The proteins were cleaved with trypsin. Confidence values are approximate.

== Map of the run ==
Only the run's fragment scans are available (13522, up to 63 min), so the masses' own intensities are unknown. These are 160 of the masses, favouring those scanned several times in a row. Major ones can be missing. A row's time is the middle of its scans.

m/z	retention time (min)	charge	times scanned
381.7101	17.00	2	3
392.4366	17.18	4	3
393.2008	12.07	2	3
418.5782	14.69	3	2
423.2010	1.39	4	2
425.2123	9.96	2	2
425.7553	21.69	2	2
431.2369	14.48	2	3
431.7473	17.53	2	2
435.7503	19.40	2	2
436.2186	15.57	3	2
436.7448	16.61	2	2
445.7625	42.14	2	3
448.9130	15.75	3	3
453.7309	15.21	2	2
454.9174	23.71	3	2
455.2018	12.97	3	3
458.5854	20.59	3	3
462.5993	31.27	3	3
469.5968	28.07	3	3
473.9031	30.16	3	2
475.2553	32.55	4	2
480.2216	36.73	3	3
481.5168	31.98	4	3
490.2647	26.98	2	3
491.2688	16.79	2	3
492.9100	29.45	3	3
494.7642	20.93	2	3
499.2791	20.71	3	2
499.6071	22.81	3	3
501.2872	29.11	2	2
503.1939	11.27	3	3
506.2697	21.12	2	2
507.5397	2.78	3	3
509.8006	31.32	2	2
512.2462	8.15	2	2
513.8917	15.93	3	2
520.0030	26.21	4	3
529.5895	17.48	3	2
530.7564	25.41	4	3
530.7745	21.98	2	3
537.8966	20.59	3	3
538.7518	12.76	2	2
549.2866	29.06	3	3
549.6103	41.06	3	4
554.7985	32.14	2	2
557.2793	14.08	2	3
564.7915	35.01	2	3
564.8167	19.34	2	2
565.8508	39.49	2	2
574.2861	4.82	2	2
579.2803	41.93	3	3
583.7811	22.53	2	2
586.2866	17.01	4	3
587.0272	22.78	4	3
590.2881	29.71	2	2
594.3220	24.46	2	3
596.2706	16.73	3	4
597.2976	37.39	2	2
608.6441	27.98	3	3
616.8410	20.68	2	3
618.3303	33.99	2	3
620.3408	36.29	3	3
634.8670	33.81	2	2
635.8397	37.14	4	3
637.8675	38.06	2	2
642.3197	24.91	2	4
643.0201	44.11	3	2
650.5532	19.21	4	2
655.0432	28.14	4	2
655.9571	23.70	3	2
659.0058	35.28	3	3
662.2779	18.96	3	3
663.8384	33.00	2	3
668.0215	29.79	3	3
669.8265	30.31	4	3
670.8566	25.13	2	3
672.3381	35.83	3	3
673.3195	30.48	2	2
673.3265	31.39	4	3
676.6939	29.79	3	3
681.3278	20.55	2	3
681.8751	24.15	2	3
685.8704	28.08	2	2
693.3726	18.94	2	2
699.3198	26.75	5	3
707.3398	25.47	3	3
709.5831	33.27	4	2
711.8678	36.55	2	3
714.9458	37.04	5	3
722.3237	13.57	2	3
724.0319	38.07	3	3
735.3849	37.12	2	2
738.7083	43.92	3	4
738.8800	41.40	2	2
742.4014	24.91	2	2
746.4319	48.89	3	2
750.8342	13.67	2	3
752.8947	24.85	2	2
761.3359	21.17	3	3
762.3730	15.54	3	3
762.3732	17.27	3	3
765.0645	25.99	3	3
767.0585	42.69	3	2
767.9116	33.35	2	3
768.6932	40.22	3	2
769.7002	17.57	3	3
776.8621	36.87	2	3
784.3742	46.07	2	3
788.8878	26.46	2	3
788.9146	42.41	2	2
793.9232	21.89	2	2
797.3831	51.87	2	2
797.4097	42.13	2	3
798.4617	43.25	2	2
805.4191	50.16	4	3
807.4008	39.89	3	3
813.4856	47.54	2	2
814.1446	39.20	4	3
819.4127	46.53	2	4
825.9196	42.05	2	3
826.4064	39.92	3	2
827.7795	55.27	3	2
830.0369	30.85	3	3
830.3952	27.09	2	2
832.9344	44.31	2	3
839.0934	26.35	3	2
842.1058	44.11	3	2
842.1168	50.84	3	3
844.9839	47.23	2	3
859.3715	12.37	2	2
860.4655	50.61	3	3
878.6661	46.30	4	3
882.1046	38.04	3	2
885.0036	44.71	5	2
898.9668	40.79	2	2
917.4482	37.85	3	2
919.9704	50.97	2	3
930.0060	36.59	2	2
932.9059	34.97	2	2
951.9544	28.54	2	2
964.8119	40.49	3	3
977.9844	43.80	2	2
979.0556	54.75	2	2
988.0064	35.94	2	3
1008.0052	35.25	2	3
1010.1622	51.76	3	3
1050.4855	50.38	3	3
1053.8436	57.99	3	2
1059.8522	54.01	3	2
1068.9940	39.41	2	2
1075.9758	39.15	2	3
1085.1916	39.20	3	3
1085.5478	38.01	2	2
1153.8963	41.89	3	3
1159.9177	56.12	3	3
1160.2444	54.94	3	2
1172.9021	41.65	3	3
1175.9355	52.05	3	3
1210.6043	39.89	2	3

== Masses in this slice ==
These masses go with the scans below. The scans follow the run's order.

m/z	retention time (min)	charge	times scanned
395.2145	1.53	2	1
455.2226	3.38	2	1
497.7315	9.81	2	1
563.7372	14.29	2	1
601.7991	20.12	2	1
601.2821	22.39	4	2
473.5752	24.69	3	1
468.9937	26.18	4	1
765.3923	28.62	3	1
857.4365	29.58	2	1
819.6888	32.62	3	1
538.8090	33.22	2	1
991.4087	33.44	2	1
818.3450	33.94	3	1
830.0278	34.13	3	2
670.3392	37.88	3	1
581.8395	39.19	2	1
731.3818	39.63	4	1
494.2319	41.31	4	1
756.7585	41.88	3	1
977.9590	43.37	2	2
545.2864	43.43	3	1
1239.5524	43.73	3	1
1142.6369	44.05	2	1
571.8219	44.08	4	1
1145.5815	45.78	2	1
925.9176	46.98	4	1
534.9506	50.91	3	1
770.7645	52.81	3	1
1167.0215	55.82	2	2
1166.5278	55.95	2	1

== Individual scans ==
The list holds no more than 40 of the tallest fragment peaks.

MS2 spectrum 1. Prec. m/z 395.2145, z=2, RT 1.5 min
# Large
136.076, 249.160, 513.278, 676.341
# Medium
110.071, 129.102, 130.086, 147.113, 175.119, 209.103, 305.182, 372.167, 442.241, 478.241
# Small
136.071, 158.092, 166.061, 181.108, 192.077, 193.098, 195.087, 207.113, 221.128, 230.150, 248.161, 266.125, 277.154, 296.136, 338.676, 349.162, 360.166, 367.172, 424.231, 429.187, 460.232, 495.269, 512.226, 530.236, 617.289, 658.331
Identified fragments: 147.113 [y1 +K]; 248.161 [y2 +T]; 305.182 [y3 +G]; 442.241 [y4 +H]; 513.278 [y5 +A]; 676.341 [y6 +Y]; 338.676 [y6++]; 277.154 [b2 +LY]; 129.102 [y1-H2O]; 130.086 [y1-NH3]; 230.150 [y2-H2O]; 424.231 [y4-H2O]; 495.269 [y5-H2O]; 658.331 [y6-H2O]; 249.160 [a2]; 181.108 [int(AH-CO)]; 195.087 [int(HG)]; 209.103 [int(AH)]; 266.125 [int(AHG)]; 296.136 [int(HGT)]; 367.172 [int(AHGT)]; 372.167 [int(YAH)]; 429.187 [int(YAHG)]; 110.071 [imm H]; 136.076 [imm Y]
Plausible peptides:
  LYAHGTK | 99%

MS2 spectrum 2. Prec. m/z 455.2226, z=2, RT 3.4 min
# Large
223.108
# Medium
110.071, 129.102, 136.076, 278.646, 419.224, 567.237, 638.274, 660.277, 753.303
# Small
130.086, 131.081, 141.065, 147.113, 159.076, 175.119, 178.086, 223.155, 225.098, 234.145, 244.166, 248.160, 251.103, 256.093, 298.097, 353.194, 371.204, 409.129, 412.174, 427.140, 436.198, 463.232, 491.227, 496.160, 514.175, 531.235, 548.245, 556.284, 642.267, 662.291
Identified fragments: 147.113 [y1 +K]; 248.160 [y2 +T]; 419.224 [y4 +GN]; 556.284 [y5 +H]; 278.646 [y5++]; 491.227 [b4]; 548.245 [b5 +G]; 662.291 [b6 +N]; 129.102 [y1-H2O]; 130.086 [y1-NH3]; 463.232 [a4]; 110.071 [imm H]
Plausible peptides:
  [Gln->pyro-Glu]-QELHGNTK | 90%

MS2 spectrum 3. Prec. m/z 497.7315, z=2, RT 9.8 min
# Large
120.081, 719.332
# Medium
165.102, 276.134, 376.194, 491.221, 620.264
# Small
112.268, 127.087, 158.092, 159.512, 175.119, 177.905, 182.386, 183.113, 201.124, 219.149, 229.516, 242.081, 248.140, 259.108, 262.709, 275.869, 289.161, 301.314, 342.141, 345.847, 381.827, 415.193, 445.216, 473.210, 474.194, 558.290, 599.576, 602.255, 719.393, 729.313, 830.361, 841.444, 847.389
Identified fragments: 175.119 [y1 +R]; 289.161 [y2 +N]; 376.194 [y3 +S]; 491.221 [y4 +N[Deamidated]]; 620.264 [y5 +E]; 719.332 [y6 +V]; 847.389 [y7 +Q]; 276.134 [b2 +FQ]; 158.092 [y1-NH3]; 473.210 [y4-H2O]; 474.194 [y4-NH3]; 830.361 [y7-NH3]; 415.193 [y7-H2O++]; 259.108 [b2-NH3]; 248.140 [a2]; 120.081 [imm F]
Plausible peptides:
  FQVEN[Deamidated]SNR | 99%

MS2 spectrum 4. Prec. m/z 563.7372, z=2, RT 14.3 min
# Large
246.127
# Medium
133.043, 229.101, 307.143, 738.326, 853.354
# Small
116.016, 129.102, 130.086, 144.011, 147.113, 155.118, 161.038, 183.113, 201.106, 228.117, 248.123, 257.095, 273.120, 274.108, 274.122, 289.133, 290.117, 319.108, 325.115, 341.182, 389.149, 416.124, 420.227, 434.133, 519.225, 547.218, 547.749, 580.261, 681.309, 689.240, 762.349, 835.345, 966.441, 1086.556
Identified fragments: 147.113 [y1 +K]; 307.143 [y2 +C[Carbamidomethyl]]; 420.227 [y3 +L]; 580.261 [y4 +C[Carbamidomethyl]]; 681.309 [y5 +T]; 738.326 [y6 +G]; 853.354 [y7 +D]; 966.441 [y8 +I]; 274.122 [b2 +C[Carbamidomethyl]I]; 389.149 [b3 +D]; 547.218 [b5 +GT]; 129.102 [y1-H2O]; 130.086 [y1-NH3]; 289.133 [y2-H2O]; 290.117 [y2-NH3]; 835.345 [y7-H2O]; 689.240 [b6-H2O]; 133.043 [a1]; 246.127 [a2]; 519.225 [a5]; 319.108 [int(GTC[Carbamidomethyl])]; 434.133 [int(DGTC[Carbamidomethyl])]
Plausible peptides:
  C[Carbamidomethyl]IDGTC[Carbamidomethyl]LC[Carbamidomethyl]K | 99%

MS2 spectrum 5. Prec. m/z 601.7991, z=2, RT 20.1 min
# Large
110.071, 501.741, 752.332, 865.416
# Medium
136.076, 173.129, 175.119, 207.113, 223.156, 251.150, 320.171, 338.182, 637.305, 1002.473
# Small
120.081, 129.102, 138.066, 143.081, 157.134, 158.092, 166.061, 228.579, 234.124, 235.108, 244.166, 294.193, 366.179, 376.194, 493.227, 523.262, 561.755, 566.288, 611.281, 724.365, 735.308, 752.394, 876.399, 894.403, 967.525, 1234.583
Identified fragments: 175.119 [y1 +R]; 376.194 [y3 +SN]; 523.262 [y4 +F]; 637.305 [y5 +N]; 752.332 [y6 +D]; 865.416 [y7 +L]; 1002.473 [y8 +H]; 501.741 [y8++]; 338.182 [b3 +SLH]; 566.288 [b5 +LD]; 158.092 [y1-NH3]; 735.308 [y6-NH3]; 493.227 [y8-NH3++]; 320.171 [b3-H2O]; 173.129 [a2]; 207.113 [int(FS-CO)]; 223.156 [int(LH-CO)]; 235.108 [int(FS)]; 251.150 [int(LH)]; 366.179 [int(HLD)]; 110.071 [imm H]; 120.081 [imm F]
Plausible peptides:
  SLHLDNFSNR | 99%

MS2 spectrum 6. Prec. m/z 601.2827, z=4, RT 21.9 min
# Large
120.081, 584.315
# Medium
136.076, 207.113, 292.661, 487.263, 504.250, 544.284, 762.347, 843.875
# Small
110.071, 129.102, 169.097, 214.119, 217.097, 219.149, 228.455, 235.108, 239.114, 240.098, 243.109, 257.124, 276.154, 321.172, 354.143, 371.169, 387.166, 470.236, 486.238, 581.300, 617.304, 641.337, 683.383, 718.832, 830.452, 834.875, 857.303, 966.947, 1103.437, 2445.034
Identified fragments: 487.263 [y4]; 584.315 [y5 +P]; 292.661 [y5++]; 683.383 [y6 +V]; 830.452 [y7 +F]; 581.300 [y9++ +H[Carbamidomethyl]H]; 718.832 [y11++ +C[Carbamidomethyl]D]; 762.347 [y12++ +S]; 843.875 [y13++ +Y]; 966.947 [y15++ +FV]; 214.119 [b2 +VN]; 470.236 [b4 +QQ]; 617.304 [b5 +F]; 834.875 [y13-H2O++]; 243.109 [int(NQ)]; 257.124 [int(QQ)]; 371.169 [int(NQQ)]; 110.071 [imm H]; 120.081 [imm F]; 136.076 [imm Y]
Plausible peptides:
  VNQQFVYSC[Carbamidomethyl]DH[Carbamidomethyl]HFVPPSQR | 35%
  VNQQFVYSC[Carbamidomethyl]DHH[Carbamidomethyl]FVPPSQR | 35%
Localization is not certain.

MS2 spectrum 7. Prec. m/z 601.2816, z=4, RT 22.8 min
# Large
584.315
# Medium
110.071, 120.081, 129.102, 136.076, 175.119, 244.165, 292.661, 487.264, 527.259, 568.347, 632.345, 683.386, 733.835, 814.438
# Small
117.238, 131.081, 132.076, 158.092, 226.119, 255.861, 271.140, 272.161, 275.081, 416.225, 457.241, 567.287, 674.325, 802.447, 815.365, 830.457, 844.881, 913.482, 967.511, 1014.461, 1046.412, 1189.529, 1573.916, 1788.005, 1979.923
Identified fragments: 175.119 [y1 +R]; 487.264 [y4 +PSQ]; 584.315 [y5 +P]; 292.661 [y5++]; 683.386 [y6 +V]; 830.457 [y7 +F]; 967.511 [y8 +H]; 733.835 [y12++]; 815.365 [y13++ +Y]; 271.140 [b2 +[Carbamidomethyl]-VN]; 527.259 [b4 +QQ]; 674.325 [b5 +F]; 158.092 [y1-NH3]; 567.287 [y5-NH3]; 129.102 [a1]; 110.071 [imm H]; 120.081 [imm F]; 136.076 [imm Y]
Plausible peptides:
  [Carbamidomethyl]-VNQQFVYSC[Carbamidomethyl]DHHFVPPSQR | 75%

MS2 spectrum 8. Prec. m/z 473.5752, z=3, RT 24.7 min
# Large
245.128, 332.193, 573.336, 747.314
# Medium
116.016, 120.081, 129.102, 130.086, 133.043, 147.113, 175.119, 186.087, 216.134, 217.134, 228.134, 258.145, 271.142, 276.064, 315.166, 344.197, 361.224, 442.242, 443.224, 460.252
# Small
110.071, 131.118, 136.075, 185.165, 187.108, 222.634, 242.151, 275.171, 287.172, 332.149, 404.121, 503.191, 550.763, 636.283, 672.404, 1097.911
Identified fragments: 147.113 [y1 +K]; 275.171 [y2 +Q]; 332.193 [y3 +G]; 460.252 [y4 +Q]; 573.336 [y5 +L]; 287.172 [y5++]; 672.404 [y6 +V]; 245.128 [b2 +PF]; 344.197 [b3 +V]; 747.314 [b6 +QC[Carbamidomethyl]D]; 129.102 [y1-H2O]; 130.086 [y1-NH3]; 258.145 [y2-NH3]; 315.166 [y3-NH3]; 442.242 [y4-H2O]; 443.224 [y4-NH3]; 217.134 [a2]; 186.087 [int(QG)]; 228.134 [int(VQ)]; 242.151 [int(LQ)]; 276.064 [int(C[Carbamidomethyl]D)]; 404.121 [int(QC[Carbamidomethyl]D)]; 503.191 [int(VQC[Carbamidomethyl]D)]; 120.081 [imm F]; 133.043 [imm C(cam)]
Plausible peptides:
  PFVQC[Carbamidomethyl]DVLQGQK | 99%

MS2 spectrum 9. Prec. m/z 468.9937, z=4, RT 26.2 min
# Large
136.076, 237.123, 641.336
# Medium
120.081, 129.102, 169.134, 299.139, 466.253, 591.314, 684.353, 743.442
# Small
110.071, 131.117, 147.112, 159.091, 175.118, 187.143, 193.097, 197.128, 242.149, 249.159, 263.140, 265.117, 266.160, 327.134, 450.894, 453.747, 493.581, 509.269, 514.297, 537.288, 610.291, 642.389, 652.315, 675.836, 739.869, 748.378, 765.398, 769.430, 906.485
Identified fragments: 175.118 [y1 +R]; 641.336 [y6]; 769.430 [y7 +K]; 906.485 [y8 +H]; 453.747 [y8++]; 591.314 [y10++ +FQ]; 684.353 [y11++ +W]; 748.378 [y12++ +Q]; 265.117 [b2 +TY]; 509.269 [y9-NH3++]; 675.836 [y11-NH3++]; 739.869 [y12-NH3++]; 237.123 [a2]; 242.149 [int(LQ)]; 266.160 [int(HK)]; 110.071 [imm H]; 120.081 [imm F]; 136.076 [imm Y]; 159.091 [imm W]
Plausible peptides:
  TYLQWFQHKPGQSPR | 99%

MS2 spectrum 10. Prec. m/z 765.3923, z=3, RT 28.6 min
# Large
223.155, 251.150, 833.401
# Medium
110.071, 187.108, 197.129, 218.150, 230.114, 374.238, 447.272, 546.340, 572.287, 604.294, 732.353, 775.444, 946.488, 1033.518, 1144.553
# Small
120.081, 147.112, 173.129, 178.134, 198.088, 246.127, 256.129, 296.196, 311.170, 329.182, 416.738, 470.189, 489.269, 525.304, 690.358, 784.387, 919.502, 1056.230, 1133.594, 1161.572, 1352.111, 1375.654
Identified fragments: 147.112 [y1 +K]; 218.150 [y2 +A]; 374.238 [y4 +GV]; 489.269 [y5 +D]; 604.294 [y6 +D]; 732.353 [y7 +Q]; 833.401 [y8 +T]; 946.488 [y9 +L]; 1033.518 [y10 +S]; 1161.572 [y11 +Q]; 251.150 [b2 +HI]; 447.272 [b4 +PV]; 546.340 [b5 +V]; 775.444 [b7 +TQ]; 416.738 [b8++ +G]; 919.502 [b9 +S]; 1133.594 [b11 +N[Deamidated]V]; 1144.553 [y11-NH3]; 572.287 [y11-H2O++]; 223.155 [a2]; 197.129 [int(PV)]; 230.114 [int(TQ)]; 296.196 [int(PVV)]; 311.170 [int(VTQ-H2O)]; 329.182 [int(VTQ)]; 525.304 [int(PVVTQ)]; 110.071 [imm H]
Plausible peptides:
  HIPVVTQGSN[Deamidated]VQSLTQDDGVAK | 95%

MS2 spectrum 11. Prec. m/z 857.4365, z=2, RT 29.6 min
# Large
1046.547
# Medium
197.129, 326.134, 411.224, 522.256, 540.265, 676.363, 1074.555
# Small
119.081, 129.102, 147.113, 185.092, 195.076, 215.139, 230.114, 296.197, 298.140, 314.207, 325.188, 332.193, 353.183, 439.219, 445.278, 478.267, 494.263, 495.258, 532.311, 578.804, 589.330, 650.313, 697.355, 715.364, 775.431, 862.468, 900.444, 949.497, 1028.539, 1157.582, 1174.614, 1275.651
Identified fragments: 147.113 [y1 +K]; 332.193 [y3 +GQ]; 445.278 [y4 +L]; 532.311 [y5 +S]; 589.330 [y6 +G]; 676.363 [y7 +S]; 775.431 [y8 +V]; 862.468 [y9 +S]; 949.497 [y10 +S]; 1046.547 [y11 +P]; 1174.614 [y12 +Q]; 1275.651 [y13 +T]; 326.134 [b3 +[Gln->pyro-Glu]-QDV]; 439.219 [b4 +L]; 540.265 [b5 +T]; 129.102 [y1-H2O]; 1028.539 [y11-H2O]; 1157.582 [y12-NH3]; 578.804 [y12-H2O++]; 522.256 [b5-H2O]; 650.313 [b6-H2O]; 298.140 [a3]; 411.224 [a4]; 185.092 [int(PS)]; 197.129 [int(LT-H2O)]; 215.139 [int(LT)]; 230.114 [int(TQ)]; 296.197 [int(VLT-H2O)]; 314.207 [int(VLT)]
Plausible peptides:
  [Gln->pyro-Glu]-QDVLTQPSSVSGSLGQK | 99%

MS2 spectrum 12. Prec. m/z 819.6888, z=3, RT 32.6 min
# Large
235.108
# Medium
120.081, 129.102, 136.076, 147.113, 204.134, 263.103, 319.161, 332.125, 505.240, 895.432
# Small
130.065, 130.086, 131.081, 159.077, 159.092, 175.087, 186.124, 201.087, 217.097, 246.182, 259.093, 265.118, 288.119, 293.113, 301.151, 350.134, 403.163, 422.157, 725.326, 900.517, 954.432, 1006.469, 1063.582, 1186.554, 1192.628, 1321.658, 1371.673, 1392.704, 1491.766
Identified fragments: 147.113 [y1 +K]; 204.134 [y2 +G]; 319.161 [y3 +N[Deamidated]]; 505.240 [y4 +W]; 725.326 [y6 +GY]; 895.432 [y8 +GL]; 1186.554 [y10 +YQ]; 1371.673 [y12 +GK]; 954.432 [y16++]; 263.103 [b2 +DF]; 350.134 [b3 +S]; 129.102 [y1-H2O]; 130.086 [y1-NH3]; 186.124 [y2-H2O]; 301.151 [y3-H2O]; 1006.469 [y9-NH3]; 332.125 [b3-H2O]; 403.163 [b4-H2O]; 235.108 [a2]; 131.081 [int(SA-CO)]; 159.077 [int(SA)]; 201.087 [int(AE)]; 259.093 [int(EE)]; 265.118 [int(EY-CO)]; 288.119 [int(SAE)]; 293.113 [int(EY)]; 422.157 [int(EYE)]; 120.081 [imm F]; 136.076 [imm Y]; 159.092 [imm W]
Plausible peptides:
  DFSAEYEEDGKYQGLGYWN[Deamidated]GK | 99%

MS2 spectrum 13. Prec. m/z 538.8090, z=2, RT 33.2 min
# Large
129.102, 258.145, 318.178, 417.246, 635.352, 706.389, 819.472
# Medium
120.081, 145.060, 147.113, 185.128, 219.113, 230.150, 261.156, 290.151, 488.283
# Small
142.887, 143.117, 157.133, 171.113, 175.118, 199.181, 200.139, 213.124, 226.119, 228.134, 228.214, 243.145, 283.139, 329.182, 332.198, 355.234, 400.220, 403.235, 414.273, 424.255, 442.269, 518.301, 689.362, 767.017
Identified fragments: 147.113 [y1 +K]; 261.156 [y2 +N]; 318.178 [y3 +G]; 417.246 [y4 +V]; 488.283 [y5 +A]; 635.352 [y6 +F]; 706.389 [y7 +A]; 819.472 [y8 +L]; 145.060 [b2 +SG]; 258.145 [b3 +I]; 442.269 [b5 +LA]; 129.102 [y1-H2O]; 243.145 [y2-H2O]; 400.220 [y4-NH3]; 689.362 [y7-NH3]; 424.255 [b5-H2O]; 230.150 [a3]; 414.273 [a5]; 143.117 [int(GI-CO)]; 157.133 [int(LA-CO)]; 171.113 [int(GI)]; 185.128 [int(LA)]; 219.113 [int(AF)]; 228.134 [int(AVG)]; 290.151 [int(AFA)]; 332.198 [int(LAF)]; 355.234 [int(GILA)]; 403.235 [int(LAFA)]; 120.081 [imm F]
Plausible peptides:
  SGILAFAVGNK | 99%

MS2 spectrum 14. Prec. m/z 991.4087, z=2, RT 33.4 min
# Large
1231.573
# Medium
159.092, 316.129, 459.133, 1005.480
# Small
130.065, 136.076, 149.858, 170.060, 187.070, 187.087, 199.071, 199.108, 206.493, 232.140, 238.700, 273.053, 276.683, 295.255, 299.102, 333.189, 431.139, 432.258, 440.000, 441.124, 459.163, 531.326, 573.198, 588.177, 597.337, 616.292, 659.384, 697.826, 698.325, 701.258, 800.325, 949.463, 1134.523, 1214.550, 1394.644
Identified fragments: 232.140 [y2 +GR]; 333.189 [y3 +T]; 432.258 [y4 +V]; 531.326 [y5 +V]; 659.384 [y6 +Q]; 1005.480 [y9 +GC[Carbamidomethyl]E]; 1134.523 [y10 +E]; 1231.573 [y11 +P]; 616.292 [y11++]; 1394.644 [y12 +Y]; 697.826 [y12++]; 273.053 [b2 +C[Pyro-carbamidomethyl]E]; 459.133 [b3 +W]; 588.177 [b4 +E]; 1214.550 [y11-NH3]; 441.124 [b3-H2O]; 431.139 [a3]; 187.070 [int(EG)]; 316.129 [int(EW)]; 573.198 [int(PEGC[Carbamidomethyl]E)]; 701.258 [int(PEGC[Carbamidomethyl]EQ)]; 136.076 [imm Y]; 159.092 [imm W]; 698.325 [y12++ isotope]
Plausible peptides:
  C[Pyro-carbamidomethyl]EWEYPEGC[Carbamidomethyl]EQVVTGR | 75%

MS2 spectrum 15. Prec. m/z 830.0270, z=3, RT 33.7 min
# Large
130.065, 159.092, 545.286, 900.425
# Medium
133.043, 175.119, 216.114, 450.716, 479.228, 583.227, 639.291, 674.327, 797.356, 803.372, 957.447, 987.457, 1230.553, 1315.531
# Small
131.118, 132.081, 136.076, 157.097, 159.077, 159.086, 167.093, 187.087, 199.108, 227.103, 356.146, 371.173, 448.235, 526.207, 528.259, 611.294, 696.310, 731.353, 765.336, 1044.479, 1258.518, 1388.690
Identified fragments: 175.119 [y1 +R]; 448.235 [y3 +C[Carbamidomethyl]L]; 545.286 [y4 +P]; 674.327 [y5 +E]; 803.372 [y6 +E]; 900.425 [y7 +P]; 450.716 [y7++]; 987.457 [y8 +S]; 1230.553 [y10 +GW]; 583.227 [b4]; 696.310 [b5 +L]; 797.356 [b6 +T]; 1258.518 [b10]; 1315.531 [b11 +G]; 528.259 [y4-NH3]; 199.108 [int(PE-CO)]; 227.103 [int(PE)]; 356.146 [int(PEE)]; 371.173 [int(WSP)]; 133.043 [imm C(cam)]; 159.092 [imm W]
Plausible peptides:
  [Carbamidomethyl]-SWDHLTC[Carbamidomethyl]TAEGWSPEEPC[Carbamidomethyl]LR | 35%
  SWDH[Carbamidomethyl]LTC[Carbamidomethyl]TAEGWSPEEPC[Carbamidomethyl]LR | 25%
  SWD[Carbamidomethyl]HLTC[Carbamidomethyl]TAEGWSPEEPC[Carbamidomethyl]LR | 10%
Localization is not certain.

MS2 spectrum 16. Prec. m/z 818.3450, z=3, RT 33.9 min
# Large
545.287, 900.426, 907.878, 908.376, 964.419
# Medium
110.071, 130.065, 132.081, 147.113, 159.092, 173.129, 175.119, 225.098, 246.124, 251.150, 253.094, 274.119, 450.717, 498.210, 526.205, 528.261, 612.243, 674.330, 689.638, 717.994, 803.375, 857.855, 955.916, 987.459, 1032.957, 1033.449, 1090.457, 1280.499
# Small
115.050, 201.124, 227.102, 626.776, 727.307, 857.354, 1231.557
Identified fragments: 175.119 [y1 +R]; 545.287 [y4 +PC[Carbamidomethyl]L]; 674.330 [y5 +E]; 803.375 [y6 +E]; 900.426 [y7 +P]; 450.717 [y7++]; 987.459 [y8 +S]; 857.354 [y14++]; 907.878 [y15++ +T]; 964.419 [y16++ +L]; 1032.957 [y17++ +H]; 1090.457 [y18++ +D]; 727.307 [y18+++]; 274.119 [b2 +SW]; 526.205 [b4 +DH]; 612.243 [b10++]; 1280.499 [b11 +G]; 528.261 [y4-NH3]; 246.124 [a2]; 498.210 [a4]; 225.098 [int(DH-CO)]; 227.102 [int(PE)]; 251.150 [int(HL)]; 253.094 [int(DH)]; 110.071 [imm H]; 159.092 [imm W]; 857.855 [y14++ isotope]; 908.376 [y15++ isotope]; 1033.449 [y17++ isotope]
Plausible peptides:
  SWDHLTC[Carbamidomethyl]TAEGWSPEEPC[Carbamidomethyl]LR, carrying a sodium ion in place of a proton (+21.982 Da) at an undetermined site | 90%

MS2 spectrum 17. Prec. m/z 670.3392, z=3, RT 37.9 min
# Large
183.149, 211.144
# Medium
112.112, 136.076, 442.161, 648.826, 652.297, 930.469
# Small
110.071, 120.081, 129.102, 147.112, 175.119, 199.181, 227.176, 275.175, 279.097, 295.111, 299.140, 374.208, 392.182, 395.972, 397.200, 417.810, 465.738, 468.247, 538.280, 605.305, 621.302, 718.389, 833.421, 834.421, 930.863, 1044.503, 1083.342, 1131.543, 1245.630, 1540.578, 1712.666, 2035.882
Identified fragments: 147.112 [y1 +K]; 468.247 [y4 +GTY]; 605.305 [y5 +H]; 718.389 [y6 +I]; 833.421 [y7 +D]; 930.469 [y8 +P]; 465.738 [y8++]; 1044.503 [y9 +N]; 1131.543 [y10 +S]; 211.144 [b2 +[Delta:H(2)C(2)]-AL]; 374.208 [b3 +Y]; 652.297 [b5 +YD]; 129.102 [y1-H2O]; 183.149 [a2]; 199.181 [int(LI-CO)]; 227.176 [int(LI)]; 279.097 [int(YD)]; 392.182 [int(YDL)]; 442.161 [int(YYD)]; 621.302 [int(PDIHGT)]; 110.071 [imm H]; 136.076 [imm Y]
Plausible peptides:
  [Delta:H(2)C(2)]-ALYYDLISNPDIHGTYK | 90%

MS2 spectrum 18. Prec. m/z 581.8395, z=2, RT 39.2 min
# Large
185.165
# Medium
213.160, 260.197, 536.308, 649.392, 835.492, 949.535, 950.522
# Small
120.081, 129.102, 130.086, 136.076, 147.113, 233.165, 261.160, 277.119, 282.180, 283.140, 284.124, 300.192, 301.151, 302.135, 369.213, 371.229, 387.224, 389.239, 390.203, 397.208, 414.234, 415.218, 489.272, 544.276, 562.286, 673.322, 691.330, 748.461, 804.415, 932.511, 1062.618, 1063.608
Identified fragments: 147.113 [y1 +K]; 260.197 [y2 +L]; 389.239 [y3 +E]; 536.308 [y4 +F]; 649.392 [y5 +L]; 748.461 [y6 +V]; 835.492 [y7 +S]; 950.522 [y8 +N[Deamidated]]; 1063.608 [y9 +L]; 213.160 [b2 +VL]; 415.218 [b4 +N[Deamidated]S]; 129.102 [y1-H2O]; 130.086 [y1-NH3]; 371.229 [y3-H2O]; 932.511 [y8-H2O]; 397.208 [b4-H2O]; 185.165 [a2]; 300.192 [a3]; 387.224 [a4]; 233.165 [int(LF-CO)]; 261.160 [int(LF)]; 277.119 [int(FE)]; 284.124 [int(N[Deamidated]SV-H2O)]; 302.135 [int(N[Deamidated]SV)]; 390.203 [int(LFE)]; 489.272 [int(VLFE)]; 120.081 [imm F]
Plausible peptides:
  VLN[Deamidated]SVLFELK | 99%

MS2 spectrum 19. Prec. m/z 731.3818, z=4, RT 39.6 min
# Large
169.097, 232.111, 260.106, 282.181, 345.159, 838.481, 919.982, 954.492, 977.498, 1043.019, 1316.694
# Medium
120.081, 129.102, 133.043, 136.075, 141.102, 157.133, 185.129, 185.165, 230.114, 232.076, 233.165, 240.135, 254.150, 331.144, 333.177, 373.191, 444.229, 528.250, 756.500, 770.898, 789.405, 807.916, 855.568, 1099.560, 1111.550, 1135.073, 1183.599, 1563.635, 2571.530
Identified fragments: 333.177 [y3 +GEK]; 954.492 [y8]; 1316.694 [y11 +PHK]; 770.898 [y13++ +SH]; 919.982 [y16++ +GIQ]; 977.498 [y17++ +D]; 1043.019 [y18++ +M]; 1099.560 [y19++ +L]; 1135.073 [y20++ +A]; 1183.599 [y21++ +P]; 789.405 [y21+++]; 185.129 [b2 +IA]; 345.159 [b3 +C[Carbamidomethyl]]; 444.229 [b4 +V]; 838.481 [b8]; 129.102 [y1-H2O]; 157.133 [a2]; 141.102 [int(PA-CO)]; 169.097 [int(PA)]; 232.076 [int(AC[Carbamidomethyl])]; 232.111 [int(C[Carbamidomethyl]V-CO)]; 260.106 [int(C[Carbamidomethyl]V)]; 282.181 [int(LPA)]; 331.144 [int(AC[Carbamidomethyl]V)]; 373.191 [int(C[Carbamidomethyl]VL)]; 528.250 [int(PALMD)]; 120.081 [imm F]; 133.043 [imm C(cam)]; 136.075 [imm Y]
Plausible peptides:
  IAC[Carbamidomethyl]VLPALMDGIQSHPHKPFYTIGEK | 99%

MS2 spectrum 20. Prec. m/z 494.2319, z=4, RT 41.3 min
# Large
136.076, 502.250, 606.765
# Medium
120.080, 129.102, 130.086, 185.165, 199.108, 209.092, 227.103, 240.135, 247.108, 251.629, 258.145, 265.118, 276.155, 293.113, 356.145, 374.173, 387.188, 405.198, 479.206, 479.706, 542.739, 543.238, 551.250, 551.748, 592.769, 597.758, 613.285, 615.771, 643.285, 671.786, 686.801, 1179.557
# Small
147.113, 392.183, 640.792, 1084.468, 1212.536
Identified fragments: 147.113 [y1 +K]; 276.155 [y2 +E]; 405.198 [y3 +E]; 502.250 [y4 +P]; 251.629 [y4++]; 643.285 [y10++]; 686.801 [y11++ +S]; 293.113 [b2 +EY]; 392.183 [b3 +V]; 129.102 [y1-H2O]; 130.086 [y1-NH3]; 258.145 [y2-H2O]; 387.188 [y3-H2O]; 613.285 [y5-H2O]; 374.173 [b3-H2O]; 1084.468 [b9-H2O]; 1212.536 [b10-H2O]; 265.118 [a2]; 199.108 [int(EP-CO)]; 209.092 [int(EP-H2O)]; 227.103 [int(EP)]; 356.145 [int(EPE)]; 120.080 [imm F]; 136.076 [imm Y]
Plausible peptides:
  EYVLPSFEVQLEPEEK, carrying a calcium ion in place of two protons (+37.947 Da) at an undetermined site | 90%

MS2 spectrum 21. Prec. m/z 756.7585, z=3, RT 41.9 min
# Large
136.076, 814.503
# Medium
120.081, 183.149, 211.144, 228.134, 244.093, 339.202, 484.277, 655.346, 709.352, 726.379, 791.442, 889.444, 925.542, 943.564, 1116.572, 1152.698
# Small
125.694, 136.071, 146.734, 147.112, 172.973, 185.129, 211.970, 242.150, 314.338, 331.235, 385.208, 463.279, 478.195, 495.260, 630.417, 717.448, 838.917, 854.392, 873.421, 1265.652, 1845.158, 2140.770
Identified fragments: 147.112 [y1 +K]; 331.235 [y3 +AL]; 630.417 [y6 +SLV]; 717.448 [y7 +S]; 814.503 [y8 +P]; 1152.698 [y11 +PIQ]; 655.346 [b6]; 726.379 [b7 +A]; 889.444 [b8 +Y]; 1116.572 [b10 +VQ]; 925.542 [y9-NH3]; 463.279 [y9-NH3++]; 709.352 [b7-NH3]; 183.149 [int(PI-CO)]; 185.129 [int(AL)]; 211.144 [int(PI)]; 228.134 [int(VQ)]; 242.150 [int(LQ)]; 244.093 [int(NE)]; 339.202 [int(QPI)]; 385.208 [int(PSSL)]; 478.195 [int(NEAY)]; 484.277 [int(PSSLV)]; 136.076 [imm Y]
Plausible peptides:
  IGLQNEAYVQPIQPSSLVALK | 90%

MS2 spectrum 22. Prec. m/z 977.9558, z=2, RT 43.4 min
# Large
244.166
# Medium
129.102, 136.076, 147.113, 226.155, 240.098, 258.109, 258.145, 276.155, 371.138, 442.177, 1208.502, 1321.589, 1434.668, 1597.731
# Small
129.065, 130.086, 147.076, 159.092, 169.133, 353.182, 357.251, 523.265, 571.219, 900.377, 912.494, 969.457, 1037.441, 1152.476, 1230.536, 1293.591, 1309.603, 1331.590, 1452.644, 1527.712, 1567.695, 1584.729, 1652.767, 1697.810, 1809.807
Identified fragments: 147.113 [y1 +K]; 276.155 [y2 +E]; 1230.536 [y9]; 1331.590 [y10 +T]; 1527.712 [y12 +PV]; 1584.729 [y13 +G]; 1697.810 [y14 +L]; 258.109 [b2 +EQ]; 1452.644 [b12]; 129.102 [y1-H2O]; 130.086 [y1-NH3]; 258.145 [y2-H2O]; 1567.695 [y13-NH3]; 240.098 [b2-H2O]; 353.182 [b3-H2O]; 969.457 [precursor-NH3++]; 159.092 [imm W]
Plausible peptides:
  EQLGPVTQEFWDNLEK + a sodium ion in place of a proton (+21.982 Da) (site open) | 90%

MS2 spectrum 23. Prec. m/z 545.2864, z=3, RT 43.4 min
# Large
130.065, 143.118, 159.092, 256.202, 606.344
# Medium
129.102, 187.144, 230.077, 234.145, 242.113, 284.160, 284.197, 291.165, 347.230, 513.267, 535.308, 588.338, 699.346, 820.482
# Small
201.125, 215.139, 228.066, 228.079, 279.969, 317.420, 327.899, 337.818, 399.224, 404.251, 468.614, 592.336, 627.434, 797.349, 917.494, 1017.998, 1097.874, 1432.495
Identified fragments: 234.145 [y2 +SK]; 347.230 [y3 +L]; 535.308 [y5 +ST]; 606.344 [y6 +A]; 820.482 [y8 +TL]; 284.197 [b2 +[Carbamidomethyl]-LL]; 399.224 [b3 +D]; 513.267 [b4 +N]; 699.346 [b5 +W]; 129.102 [y1-H2O]; 588.338 [y6-H2O]; 917.494 [y9-H2O]; 797.349 [b6-NH3]; 143.118 [a1]; 256.202 [a2]; 187.144 [int(TL-CO)]; 201.125 [int(LS)]; 215.139 [int(TL)]; 230.077 [int(DN)]; 159.092 [imm W]
Plausible peptides:
  [Carbamidomethyl]-LLDNWDTLASTLSK | 75%

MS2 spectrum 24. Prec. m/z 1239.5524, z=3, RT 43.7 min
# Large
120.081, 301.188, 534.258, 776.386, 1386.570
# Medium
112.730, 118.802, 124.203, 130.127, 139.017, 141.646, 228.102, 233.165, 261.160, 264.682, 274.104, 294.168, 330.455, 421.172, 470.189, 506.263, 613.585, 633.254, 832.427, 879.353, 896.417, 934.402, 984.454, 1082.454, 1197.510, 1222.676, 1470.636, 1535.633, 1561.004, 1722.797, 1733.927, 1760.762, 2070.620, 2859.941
Identified fragments: 301.188 [y3 +GPK]; 896.417 [y8]; 1386.570 [y12]; 1760.762 [y15 +VQF]; 261.160 [b2 +IF]; 534.258 [b5 +SDA]; 776.386 [b7 +LE]; 233.165 [a2]; 506.263 [a5]; 274.104 [int(SDA)]; 421.172 [int(QEY)]; 470.189 [int(EPDQ)]; 633.254 [int(PDQEY)]; 120.081 [imm F]
Plausible peptides:
  IFSDALEPDQEYTYGQVVQFEC[Carbamidomethyl]NSGYM[Oxidation]LDGPK | 90%

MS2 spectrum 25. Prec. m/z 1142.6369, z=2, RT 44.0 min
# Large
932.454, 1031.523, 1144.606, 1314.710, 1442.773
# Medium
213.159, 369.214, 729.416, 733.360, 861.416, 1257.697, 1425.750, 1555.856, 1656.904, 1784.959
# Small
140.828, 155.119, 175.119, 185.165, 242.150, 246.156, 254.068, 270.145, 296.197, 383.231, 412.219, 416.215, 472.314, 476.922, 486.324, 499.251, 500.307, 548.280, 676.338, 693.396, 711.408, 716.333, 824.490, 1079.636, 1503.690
Identified fragments: 175.119 [y1 +R]; 246.156 [y2 +A]; 548.280 [y5 +SSQ]; 676.338 [y7 +GA]; 733.360 [y8 +G]; 861.416 [y9 +Q]; 932.454 [y10 +A]; 1031.523 [y11 +V]; 1144.606 [y12 +L]; 1257.697 [y13 +L]; 1314.710 [y14 +G]; 1442.773 [y15 +Q]; 1555.856 [y16 +I]; 1656.904 [y17 +T]; 1784.959 [y18 +Q]; 213.159 [b2 +VL]; 500.307 [b5 +SSL]; 729.416 [b7 +QT]; 716.333 [y8-NH3]; 1425.750 [y15-NH3]; 369.214 [b4-H2O]; 711.408 [b7-H2O]; 824.490 [b8-H2O]; 185.165 [a2]; 472.314 [a5]; 242.150 [int(LQ)]; 416.215 [int(SSLQ)]
Plausible peptides:
  VLSSLQTIQGLLVAQGGASSQAR | 99%

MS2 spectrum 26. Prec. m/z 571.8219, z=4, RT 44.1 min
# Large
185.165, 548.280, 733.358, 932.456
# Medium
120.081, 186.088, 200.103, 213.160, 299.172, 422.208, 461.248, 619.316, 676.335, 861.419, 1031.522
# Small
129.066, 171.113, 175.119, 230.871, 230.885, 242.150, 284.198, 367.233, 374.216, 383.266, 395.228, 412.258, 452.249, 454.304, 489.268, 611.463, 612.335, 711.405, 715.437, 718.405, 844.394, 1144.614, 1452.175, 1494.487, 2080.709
Same neutral mass as scan 25, in a different charge state and at about the same time. Recurring here: that scan's y1, y5, y7, y8, y9, y10, y11 and y12.
Identified fragments: 175.119 [y1 +R]; 374.216 [y3 +QA]; 461.248 [y4 +S]; 548.280 [y5 +S]; 619.316 [y6 +A]; 676.335 [y7 +G]; 733.358 [y8 +G]; 861.419 [y9 +Q]; 932.456 [y10 +A]; 1031.522 [y11 +V]; 1144.614 [y12 +L]; 213.160 [b2 +VL]; 844.394 [y9-NH3]; 422.208 [y9-H2O++]; 711.405 [b7-H2O]; 185.165 [a2]; 129.066 [int(GA)]; 171.113 [int(GL)]; 186.088 [int(QG)]; 200.103 [int(AQ)]; 242.150 [int(LQ)]; 284.198 [int(GLL)]; 299.172 [int(IQG)]; 383.266 [int(GLLV)]; 412.258 [int(IQGL)]
Plausible peptides:
  VLSSLQTIQGLLVAQGGASSQAR | 99%

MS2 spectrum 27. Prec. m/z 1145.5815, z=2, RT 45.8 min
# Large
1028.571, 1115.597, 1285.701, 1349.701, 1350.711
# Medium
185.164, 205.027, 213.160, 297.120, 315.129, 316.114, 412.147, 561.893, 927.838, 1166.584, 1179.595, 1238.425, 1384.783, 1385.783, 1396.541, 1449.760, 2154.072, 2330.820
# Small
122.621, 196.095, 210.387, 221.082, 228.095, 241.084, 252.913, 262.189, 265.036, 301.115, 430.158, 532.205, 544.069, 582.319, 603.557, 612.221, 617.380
Identified fragments: -
Plausible peptides: unknown

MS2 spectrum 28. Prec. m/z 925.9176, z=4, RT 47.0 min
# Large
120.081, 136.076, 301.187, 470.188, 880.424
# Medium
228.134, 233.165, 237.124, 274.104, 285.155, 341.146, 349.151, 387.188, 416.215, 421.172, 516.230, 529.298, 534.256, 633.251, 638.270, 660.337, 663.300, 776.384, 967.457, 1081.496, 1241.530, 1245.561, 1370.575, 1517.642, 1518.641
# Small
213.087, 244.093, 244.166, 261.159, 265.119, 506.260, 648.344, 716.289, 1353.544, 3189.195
Against scan 24, this peptide measures about 15.99 Da lighter. Shared peaks include scan 24's b2, b5, b7 and y3. Moved by the same mass: scan 24's y8 to 880.424, y12 to 1370.575.
Identified fragments: 244.166 [y2 +PK]; 301.187 [y3 +G]; 416.215 [y4 +D]; 529.298 [y5 +L]; 660.337 [y6 +M]; 880.424 [y8 +GY]; 967.457 [y9 +S]; 1081.496 [y10 +N]; 1241.530 [y11 +C[Carbamidomethyl]]; 1370.575 [y12 +E]; 1517.642 [y13 +F]; 261.159 [b2 +IF]; 534.256 [b5 +SDA]; 776.384 [b7 +LE]; 1245.561 [b11]; 1353.544 [y12-NH3]; 233.165 [a2]; 506.260 [a5]; 213.087 [int(PD)]; 228.134 [int(QV)]; 237.124 [int(YT-CO)]; 244.093 [int(DQ)]; 265.119 [int(YT)]; 274.104 [int(SDA)]; 285.155 [int(GQV)]; 341.146 [int(PDQ)]; 349.151 [int(YGQ)]; 387.188 [int(SDAL)]; 421.172 [int(QEY)]; 470.188 [int(EPDQ)]; 633.251 [int(PDQEY)]; 120.081 [imm F]; 136.076 [imm Y]; 1518.641 [y13 isotope]
Plausible peptides:
  IFSDALEPDQEYTYGQVVQFEC[Carbamidomethyl]NSGYMLDGPK | 90%

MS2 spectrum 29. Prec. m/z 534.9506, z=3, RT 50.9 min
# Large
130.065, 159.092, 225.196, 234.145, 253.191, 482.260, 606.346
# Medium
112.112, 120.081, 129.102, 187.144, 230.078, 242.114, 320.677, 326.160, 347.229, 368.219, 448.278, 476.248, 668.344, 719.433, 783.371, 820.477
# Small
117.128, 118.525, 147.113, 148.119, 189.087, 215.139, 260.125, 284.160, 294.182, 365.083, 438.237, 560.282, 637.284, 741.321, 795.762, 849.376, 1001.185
Identified fragments: 147.113 [y1 +K]; 234.145 [y2 +S]; 347.229 [y3 +L]; 448.278 [y4 +T]; 606.346 [y6 +AS]; 719.433 [y7 +L]; 820.477 [y8 +T]; 253.191 [b2 +[Delta:H(2)C(2)]-LL]; 368.219 [b3 +D]; 482.260 [b4 +N]; 668.344 [b5 +W]; 783.371 [b6 +D]; 129.102 [y1-H2O]; 112.112 [a1]; 225.196 [a2]; 187.144 [int(TL-CO)]; 189.087 [int(ST)]; 215.139 [int(TL)]; 230.078 [int(DN)]; 242.114 [int(AST-H2O)]; 260.125 [int(AST)]; 159.092 [imm W]
Plausible peptides:
  [Delta:H(2)C(2)]-LLDNWDTLASTLSK | 85%

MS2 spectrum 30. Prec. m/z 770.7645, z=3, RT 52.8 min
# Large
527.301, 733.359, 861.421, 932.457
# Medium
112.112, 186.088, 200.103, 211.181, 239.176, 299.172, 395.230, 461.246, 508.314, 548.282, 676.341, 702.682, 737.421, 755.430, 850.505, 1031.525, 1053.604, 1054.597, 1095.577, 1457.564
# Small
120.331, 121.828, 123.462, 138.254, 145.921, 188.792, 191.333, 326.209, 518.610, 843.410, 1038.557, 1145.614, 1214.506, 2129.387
Relative to scan 25, this peptide measures about 26.01 Da heavier. Shared peaks include scan 25's y5, y7, y8, y9, y10 and y11. Shifted by that mass: scan 25's b2 to 239.176, b7 to 755.430.
Identified fragments: 461.246 [y4]; 548.282 [y5 +S]; 676.341 [y7 +GA]; 733.359 [y8 +G]; 861.421 [y9 +Q]; 932.457 [y10 +A]; 1031.525 [y11 +V]; 239.176 [b2 +[Delta:H(2)C(2)]-VL]; 326.209 [b3 +S]; 755.430 [b7]; 1053.604 [b10 +IQG]; 843.410 [y9-H2O]; 395.230 [b4-H2O]; 508.314 [b5-H2O]; 737.421 [b7-H2O]; 850.505 [b8-H2O]; 211.181 [a2]; 186.088 [int(QG)]; 200.103 [int(AQ)]; 299.172 [int(IQG)]
Plausible peptides:
  [Delta:H(2)C(2)]-VLSSLQTIQGLLVAQGGASSQAR | 85%

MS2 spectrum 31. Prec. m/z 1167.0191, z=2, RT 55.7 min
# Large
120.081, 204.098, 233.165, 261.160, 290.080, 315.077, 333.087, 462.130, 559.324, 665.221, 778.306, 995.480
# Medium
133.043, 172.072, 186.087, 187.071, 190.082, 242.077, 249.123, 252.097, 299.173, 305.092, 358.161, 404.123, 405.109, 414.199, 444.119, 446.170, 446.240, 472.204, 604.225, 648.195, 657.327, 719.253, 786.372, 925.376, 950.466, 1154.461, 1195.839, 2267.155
Identified fragments: 204.098 [y2 +NA]; 665.221 [y6]; 778.306 [y7 +L]; 925.376 [y8 +F]; 261.160 [b2 +FL]; 446.240 [b4 +AN]; 559.324 [b5 +L]; 950.466 [b8 +DEF]; 186.087 [y2-H2O]; 187.071 [y2-NH3]; 648.195 [y6-NH3]; 657.327 [b6-NH3]; 786.372 [b7-NH3]; 233.165 [a2]; 249.123 [int(FT)]; 290.080 [int(C[Carbamidomethyl]E)]; 299.173 [int(LAN)]; 333.087 [int(N[Deamidated]GC[Carbamidomethyl])]; 358.161 [int(LDE)]; 404.123 [int(C[Carbamidomethyl]EN)]; 414.199 [int(ANLD)]; 446.170 [int(LN[Deamidated]GC[Carbamidomethyl])]; 462.130 [int(N[Deamidated]GC[Carbamidomethyl]E)]; 472.204 [int(NLDE)]; 120.081 [imm F]; 133.043 [imm C(cam)]
Plausible peptides:
  FLANLDEFTEDIFLN[Deamidated]GC[Carbamidomethyl]ENA | 80%

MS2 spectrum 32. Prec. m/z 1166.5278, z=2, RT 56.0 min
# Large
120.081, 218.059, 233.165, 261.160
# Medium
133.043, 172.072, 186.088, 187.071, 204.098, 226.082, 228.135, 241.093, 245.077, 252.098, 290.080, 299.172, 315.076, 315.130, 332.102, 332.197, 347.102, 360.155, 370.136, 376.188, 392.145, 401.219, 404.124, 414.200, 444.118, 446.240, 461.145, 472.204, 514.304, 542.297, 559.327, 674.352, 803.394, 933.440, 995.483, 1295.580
Identified fragments: 204.098 [y2 +NA]; 261.160 [b2 +FL]; 332.197 [b3 +A]; 446.240 [b4 +N]; 559.327 [b5 +L]; 674.352 [b6 +D]; 803.394 [b7 +E]; 1295.580 [b11]; 186.088 [y2-H2O]; 187.071 [y2-NH3]; 315.130 [y3-H2O]; 542.297 [b5-NH3]; 933.440 [b8-NH3]; 233.165 [a2]; 172.072 [int(NG)]; 218.059 [int(GC[Carbamidomethyl])]; 228.135 [int(NL)]; 245.077 [int(DE)]; 290.080 [int(C[Carbamidomethyl]E)]; 299.172 [int(LAN)]; 332.102 [int(NGC[Carbamidomethyl])]; 347.102 [int(GC[Carbamidomethyl]E)]; 376.188 [int(DIF)]; 392.145 [int(DEF)]; 404.124 [int(C[Carbamidomethyl]EN)]; 414.200 [int(ANLD)]; 461.145 [int(NGC[Carbamidomethyl]E)]; 472.204 [int(NLDE)]; 120.081 [imm F]; 133.043 [imm C(cam)]
Plausible peptides:
  FLANLDEFTEDIFLNGC[Carbamidomethyl]ENA | 90%

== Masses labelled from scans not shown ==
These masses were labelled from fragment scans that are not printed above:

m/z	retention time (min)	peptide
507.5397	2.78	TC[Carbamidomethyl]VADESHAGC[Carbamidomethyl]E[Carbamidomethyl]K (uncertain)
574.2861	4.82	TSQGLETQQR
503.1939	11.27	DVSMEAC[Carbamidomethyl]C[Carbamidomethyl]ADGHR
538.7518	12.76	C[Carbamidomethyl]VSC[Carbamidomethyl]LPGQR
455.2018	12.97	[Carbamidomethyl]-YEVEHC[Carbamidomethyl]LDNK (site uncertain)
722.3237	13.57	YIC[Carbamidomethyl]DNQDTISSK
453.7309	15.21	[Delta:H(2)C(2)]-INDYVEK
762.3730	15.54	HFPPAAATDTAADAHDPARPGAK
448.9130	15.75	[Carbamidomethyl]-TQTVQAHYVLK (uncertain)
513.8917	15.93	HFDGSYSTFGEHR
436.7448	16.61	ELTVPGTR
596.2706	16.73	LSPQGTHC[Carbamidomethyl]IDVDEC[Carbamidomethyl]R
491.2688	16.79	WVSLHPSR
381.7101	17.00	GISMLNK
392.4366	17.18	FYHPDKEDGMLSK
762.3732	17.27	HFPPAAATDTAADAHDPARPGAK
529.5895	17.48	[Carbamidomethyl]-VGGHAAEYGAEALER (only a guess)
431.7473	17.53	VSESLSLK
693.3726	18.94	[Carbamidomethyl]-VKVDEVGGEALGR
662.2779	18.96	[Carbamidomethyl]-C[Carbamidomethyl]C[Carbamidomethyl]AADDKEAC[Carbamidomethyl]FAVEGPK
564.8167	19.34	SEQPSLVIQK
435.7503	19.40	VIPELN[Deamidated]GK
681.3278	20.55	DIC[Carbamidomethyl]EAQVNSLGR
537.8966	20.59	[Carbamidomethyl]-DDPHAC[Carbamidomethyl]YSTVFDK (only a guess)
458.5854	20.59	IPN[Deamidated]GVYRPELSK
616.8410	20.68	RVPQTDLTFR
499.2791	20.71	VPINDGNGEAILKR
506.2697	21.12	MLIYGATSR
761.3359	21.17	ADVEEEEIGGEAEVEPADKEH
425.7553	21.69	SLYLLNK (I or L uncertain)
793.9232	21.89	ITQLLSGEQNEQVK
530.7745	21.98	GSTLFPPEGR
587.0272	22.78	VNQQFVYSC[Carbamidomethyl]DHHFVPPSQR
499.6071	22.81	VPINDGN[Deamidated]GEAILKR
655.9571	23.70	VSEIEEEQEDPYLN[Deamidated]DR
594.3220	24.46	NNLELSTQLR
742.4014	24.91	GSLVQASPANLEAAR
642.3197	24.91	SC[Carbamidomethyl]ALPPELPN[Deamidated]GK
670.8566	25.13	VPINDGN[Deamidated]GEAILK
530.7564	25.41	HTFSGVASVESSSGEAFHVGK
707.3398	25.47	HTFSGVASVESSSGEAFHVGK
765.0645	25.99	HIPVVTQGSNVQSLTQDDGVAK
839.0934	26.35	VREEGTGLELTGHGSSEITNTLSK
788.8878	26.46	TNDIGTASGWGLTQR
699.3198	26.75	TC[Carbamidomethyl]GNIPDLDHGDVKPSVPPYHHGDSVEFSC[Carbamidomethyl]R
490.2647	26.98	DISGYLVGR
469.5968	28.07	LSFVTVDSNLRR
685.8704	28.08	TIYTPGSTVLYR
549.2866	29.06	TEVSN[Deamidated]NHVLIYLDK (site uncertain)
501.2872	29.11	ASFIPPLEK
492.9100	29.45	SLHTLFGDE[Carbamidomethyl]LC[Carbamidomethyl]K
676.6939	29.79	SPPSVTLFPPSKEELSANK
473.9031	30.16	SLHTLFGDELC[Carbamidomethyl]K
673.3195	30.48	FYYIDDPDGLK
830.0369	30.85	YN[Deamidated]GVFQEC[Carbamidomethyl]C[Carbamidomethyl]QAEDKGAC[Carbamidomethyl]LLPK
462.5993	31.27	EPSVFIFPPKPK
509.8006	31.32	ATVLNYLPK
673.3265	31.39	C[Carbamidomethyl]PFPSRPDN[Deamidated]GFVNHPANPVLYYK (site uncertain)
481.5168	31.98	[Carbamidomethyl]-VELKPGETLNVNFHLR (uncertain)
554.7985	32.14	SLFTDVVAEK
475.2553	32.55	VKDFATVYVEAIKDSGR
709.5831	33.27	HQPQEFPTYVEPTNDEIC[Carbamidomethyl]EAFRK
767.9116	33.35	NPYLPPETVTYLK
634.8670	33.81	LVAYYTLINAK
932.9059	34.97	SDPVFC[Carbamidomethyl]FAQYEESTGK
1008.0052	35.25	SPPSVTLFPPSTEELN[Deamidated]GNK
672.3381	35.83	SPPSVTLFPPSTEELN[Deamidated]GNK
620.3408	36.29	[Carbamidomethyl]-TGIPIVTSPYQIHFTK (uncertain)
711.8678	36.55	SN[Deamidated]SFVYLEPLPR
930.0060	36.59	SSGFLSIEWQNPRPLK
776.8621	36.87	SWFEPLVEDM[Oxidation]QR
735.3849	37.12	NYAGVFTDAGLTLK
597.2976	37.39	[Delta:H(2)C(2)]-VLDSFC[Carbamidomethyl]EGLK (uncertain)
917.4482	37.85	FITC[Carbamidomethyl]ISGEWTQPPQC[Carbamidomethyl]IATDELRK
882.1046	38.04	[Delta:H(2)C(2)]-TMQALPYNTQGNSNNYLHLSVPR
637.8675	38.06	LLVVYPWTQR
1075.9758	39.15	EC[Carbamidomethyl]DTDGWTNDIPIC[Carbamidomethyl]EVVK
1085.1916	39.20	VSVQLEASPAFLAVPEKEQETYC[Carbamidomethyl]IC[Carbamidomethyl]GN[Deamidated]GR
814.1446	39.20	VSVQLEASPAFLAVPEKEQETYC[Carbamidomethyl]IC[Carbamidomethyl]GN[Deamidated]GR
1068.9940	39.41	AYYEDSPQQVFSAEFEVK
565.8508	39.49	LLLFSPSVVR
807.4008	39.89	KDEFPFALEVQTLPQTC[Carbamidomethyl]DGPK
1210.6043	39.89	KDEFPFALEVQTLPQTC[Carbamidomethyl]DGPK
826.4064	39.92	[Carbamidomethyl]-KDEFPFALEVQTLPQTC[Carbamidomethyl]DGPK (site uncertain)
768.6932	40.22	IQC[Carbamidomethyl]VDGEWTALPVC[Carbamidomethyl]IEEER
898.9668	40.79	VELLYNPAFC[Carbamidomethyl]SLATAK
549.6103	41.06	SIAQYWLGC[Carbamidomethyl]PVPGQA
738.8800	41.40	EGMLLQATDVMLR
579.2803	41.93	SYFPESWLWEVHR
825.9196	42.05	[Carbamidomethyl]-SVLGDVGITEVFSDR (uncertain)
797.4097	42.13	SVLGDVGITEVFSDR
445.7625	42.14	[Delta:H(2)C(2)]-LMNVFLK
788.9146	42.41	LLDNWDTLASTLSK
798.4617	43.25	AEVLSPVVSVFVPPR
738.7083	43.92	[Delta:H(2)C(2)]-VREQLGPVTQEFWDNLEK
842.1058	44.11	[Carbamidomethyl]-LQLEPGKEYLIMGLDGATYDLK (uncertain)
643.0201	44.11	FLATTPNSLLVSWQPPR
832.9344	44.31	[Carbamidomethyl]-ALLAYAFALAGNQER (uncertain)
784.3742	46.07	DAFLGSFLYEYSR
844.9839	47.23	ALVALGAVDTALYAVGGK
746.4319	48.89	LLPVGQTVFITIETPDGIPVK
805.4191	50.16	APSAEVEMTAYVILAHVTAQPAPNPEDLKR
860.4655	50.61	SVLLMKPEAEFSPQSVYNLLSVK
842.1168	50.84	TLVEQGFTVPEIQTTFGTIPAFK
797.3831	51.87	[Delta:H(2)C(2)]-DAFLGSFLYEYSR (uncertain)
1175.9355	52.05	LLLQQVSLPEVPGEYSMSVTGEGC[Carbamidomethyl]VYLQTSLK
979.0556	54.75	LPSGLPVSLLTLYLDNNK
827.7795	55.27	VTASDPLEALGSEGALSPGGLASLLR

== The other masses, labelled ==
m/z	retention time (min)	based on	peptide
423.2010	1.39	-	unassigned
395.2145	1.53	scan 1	LYAHGTK
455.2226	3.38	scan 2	[Gln->pyro-Glu]-QELHGNTK
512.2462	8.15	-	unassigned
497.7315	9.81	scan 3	FQVEN[Deamidated]SNR
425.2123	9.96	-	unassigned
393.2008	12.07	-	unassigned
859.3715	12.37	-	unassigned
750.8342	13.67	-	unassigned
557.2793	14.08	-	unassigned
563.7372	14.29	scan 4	C[Carbamidomethyl]IDGTC[Carbamidomethyl]LC[Carbamidomethyl]K
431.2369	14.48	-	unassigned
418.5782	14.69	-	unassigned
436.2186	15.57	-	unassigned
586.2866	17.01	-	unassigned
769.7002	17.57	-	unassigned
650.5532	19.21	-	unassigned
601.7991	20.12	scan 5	SLHLDNFSNR
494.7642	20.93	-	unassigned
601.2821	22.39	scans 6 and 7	[Carbamidomethyl]-VNQQFVYSC[Carbamidomethyl]DHHFVPPSQR (uncertain)
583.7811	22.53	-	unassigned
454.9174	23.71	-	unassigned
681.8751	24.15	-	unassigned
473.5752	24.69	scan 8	PFVQC[Carbamidomethyl]DVLQGQK
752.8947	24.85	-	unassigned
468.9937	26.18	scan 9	TYLQWFQHKPGQSPR
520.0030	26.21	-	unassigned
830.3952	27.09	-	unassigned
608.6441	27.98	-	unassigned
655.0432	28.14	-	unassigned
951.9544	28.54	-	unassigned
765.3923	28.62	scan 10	HIPVVTQGSN[Deamidated]VQSLTQDDGVAK
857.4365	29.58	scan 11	[Gln->pyro-Glu]-QDVLTQPSSVSGSLGQK
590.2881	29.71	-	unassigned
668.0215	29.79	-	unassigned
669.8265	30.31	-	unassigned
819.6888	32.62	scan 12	DFSAEYEEDGKYQGLGYWN[Deamidated]GK
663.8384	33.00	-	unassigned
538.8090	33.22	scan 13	SGILAFAVGNK
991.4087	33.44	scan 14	C[Pyro-carbamidomethyl]EWEYPEGC[Carbamidomethyl]EQVVTGR (uncertain)
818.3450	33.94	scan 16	SWDHLTC[Carbamidomethyl]TAEGWSPEEPC[Carbamidomethyl]LR with a sodium ion in place of a proton (+21.982 Da) (unlocalised)
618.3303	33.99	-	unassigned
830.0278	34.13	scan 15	[Carbamidomethyl]-SWDHLTC[Carbamidomethyl]TAEGWSPEEPC[Carbamidomethyl]LR (only a guess)
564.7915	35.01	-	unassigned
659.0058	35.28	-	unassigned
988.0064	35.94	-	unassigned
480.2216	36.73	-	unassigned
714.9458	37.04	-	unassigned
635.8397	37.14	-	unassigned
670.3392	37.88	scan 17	[Delta:H(2)C(2)]-ALYYDLISNPDIHGTYK
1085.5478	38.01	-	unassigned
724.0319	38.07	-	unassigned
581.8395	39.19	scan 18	VLN[Deamidated]SVLFELK
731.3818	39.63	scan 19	IAC[Carbamidomethyl]VLPALMDGIQSHPHKPFYTIGEK
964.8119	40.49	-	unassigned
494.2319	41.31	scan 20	EYVLPSFEVQLEPEEK and a calcium ion in place of two protons (+37.947 Da), position not fixed by the fragments
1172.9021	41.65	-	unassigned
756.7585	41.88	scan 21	IGLQNEAYVQPIQPSSLVALK
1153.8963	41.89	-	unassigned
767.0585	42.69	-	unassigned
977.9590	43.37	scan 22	EQLGPVTQEFWDNLEK plus a sodium ion in place of a proton (+21.982 Da), site not determined
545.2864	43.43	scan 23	[Carbamidomethyl]-LLDNWDTLASTLSK (uncertain)
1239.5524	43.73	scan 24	IFSDALEPDQEYTYGQVVQFEC[Carbamidomethyl]NSGYM[Oxidation]LDGPK
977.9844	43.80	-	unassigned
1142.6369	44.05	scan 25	VLSSLQTIQGLLVAQGGASSQAR
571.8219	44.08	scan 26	VLSSLQTIQGLLVAQGGASSQAR
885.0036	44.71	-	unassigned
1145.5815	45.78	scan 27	unassigned
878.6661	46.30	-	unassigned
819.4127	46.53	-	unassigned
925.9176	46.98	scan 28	IFSDALEPDQEYTYGQVVQFEC[Carbamidomethyl]NSGYMLDGPK
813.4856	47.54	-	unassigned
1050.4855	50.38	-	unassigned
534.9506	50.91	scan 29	[Delta:H(2)C(2)]-LLDNWDTLASTLSK
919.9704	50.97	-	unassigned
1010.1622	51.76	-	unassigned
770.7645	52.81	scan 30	[Delta:H(2)C(2)]-VLSSLQTIQGLLVAQGGASSQAR
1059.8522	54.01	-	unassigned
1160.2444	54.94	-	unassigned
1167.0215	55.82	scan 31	FLANLDEFTEDIFLN[Deamidated]GC[Carbamidomethyl]ENA (uncertain)
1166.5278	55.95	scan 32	FLANLDEFTEDIFLNGC[Carbamidomethyl]ENA
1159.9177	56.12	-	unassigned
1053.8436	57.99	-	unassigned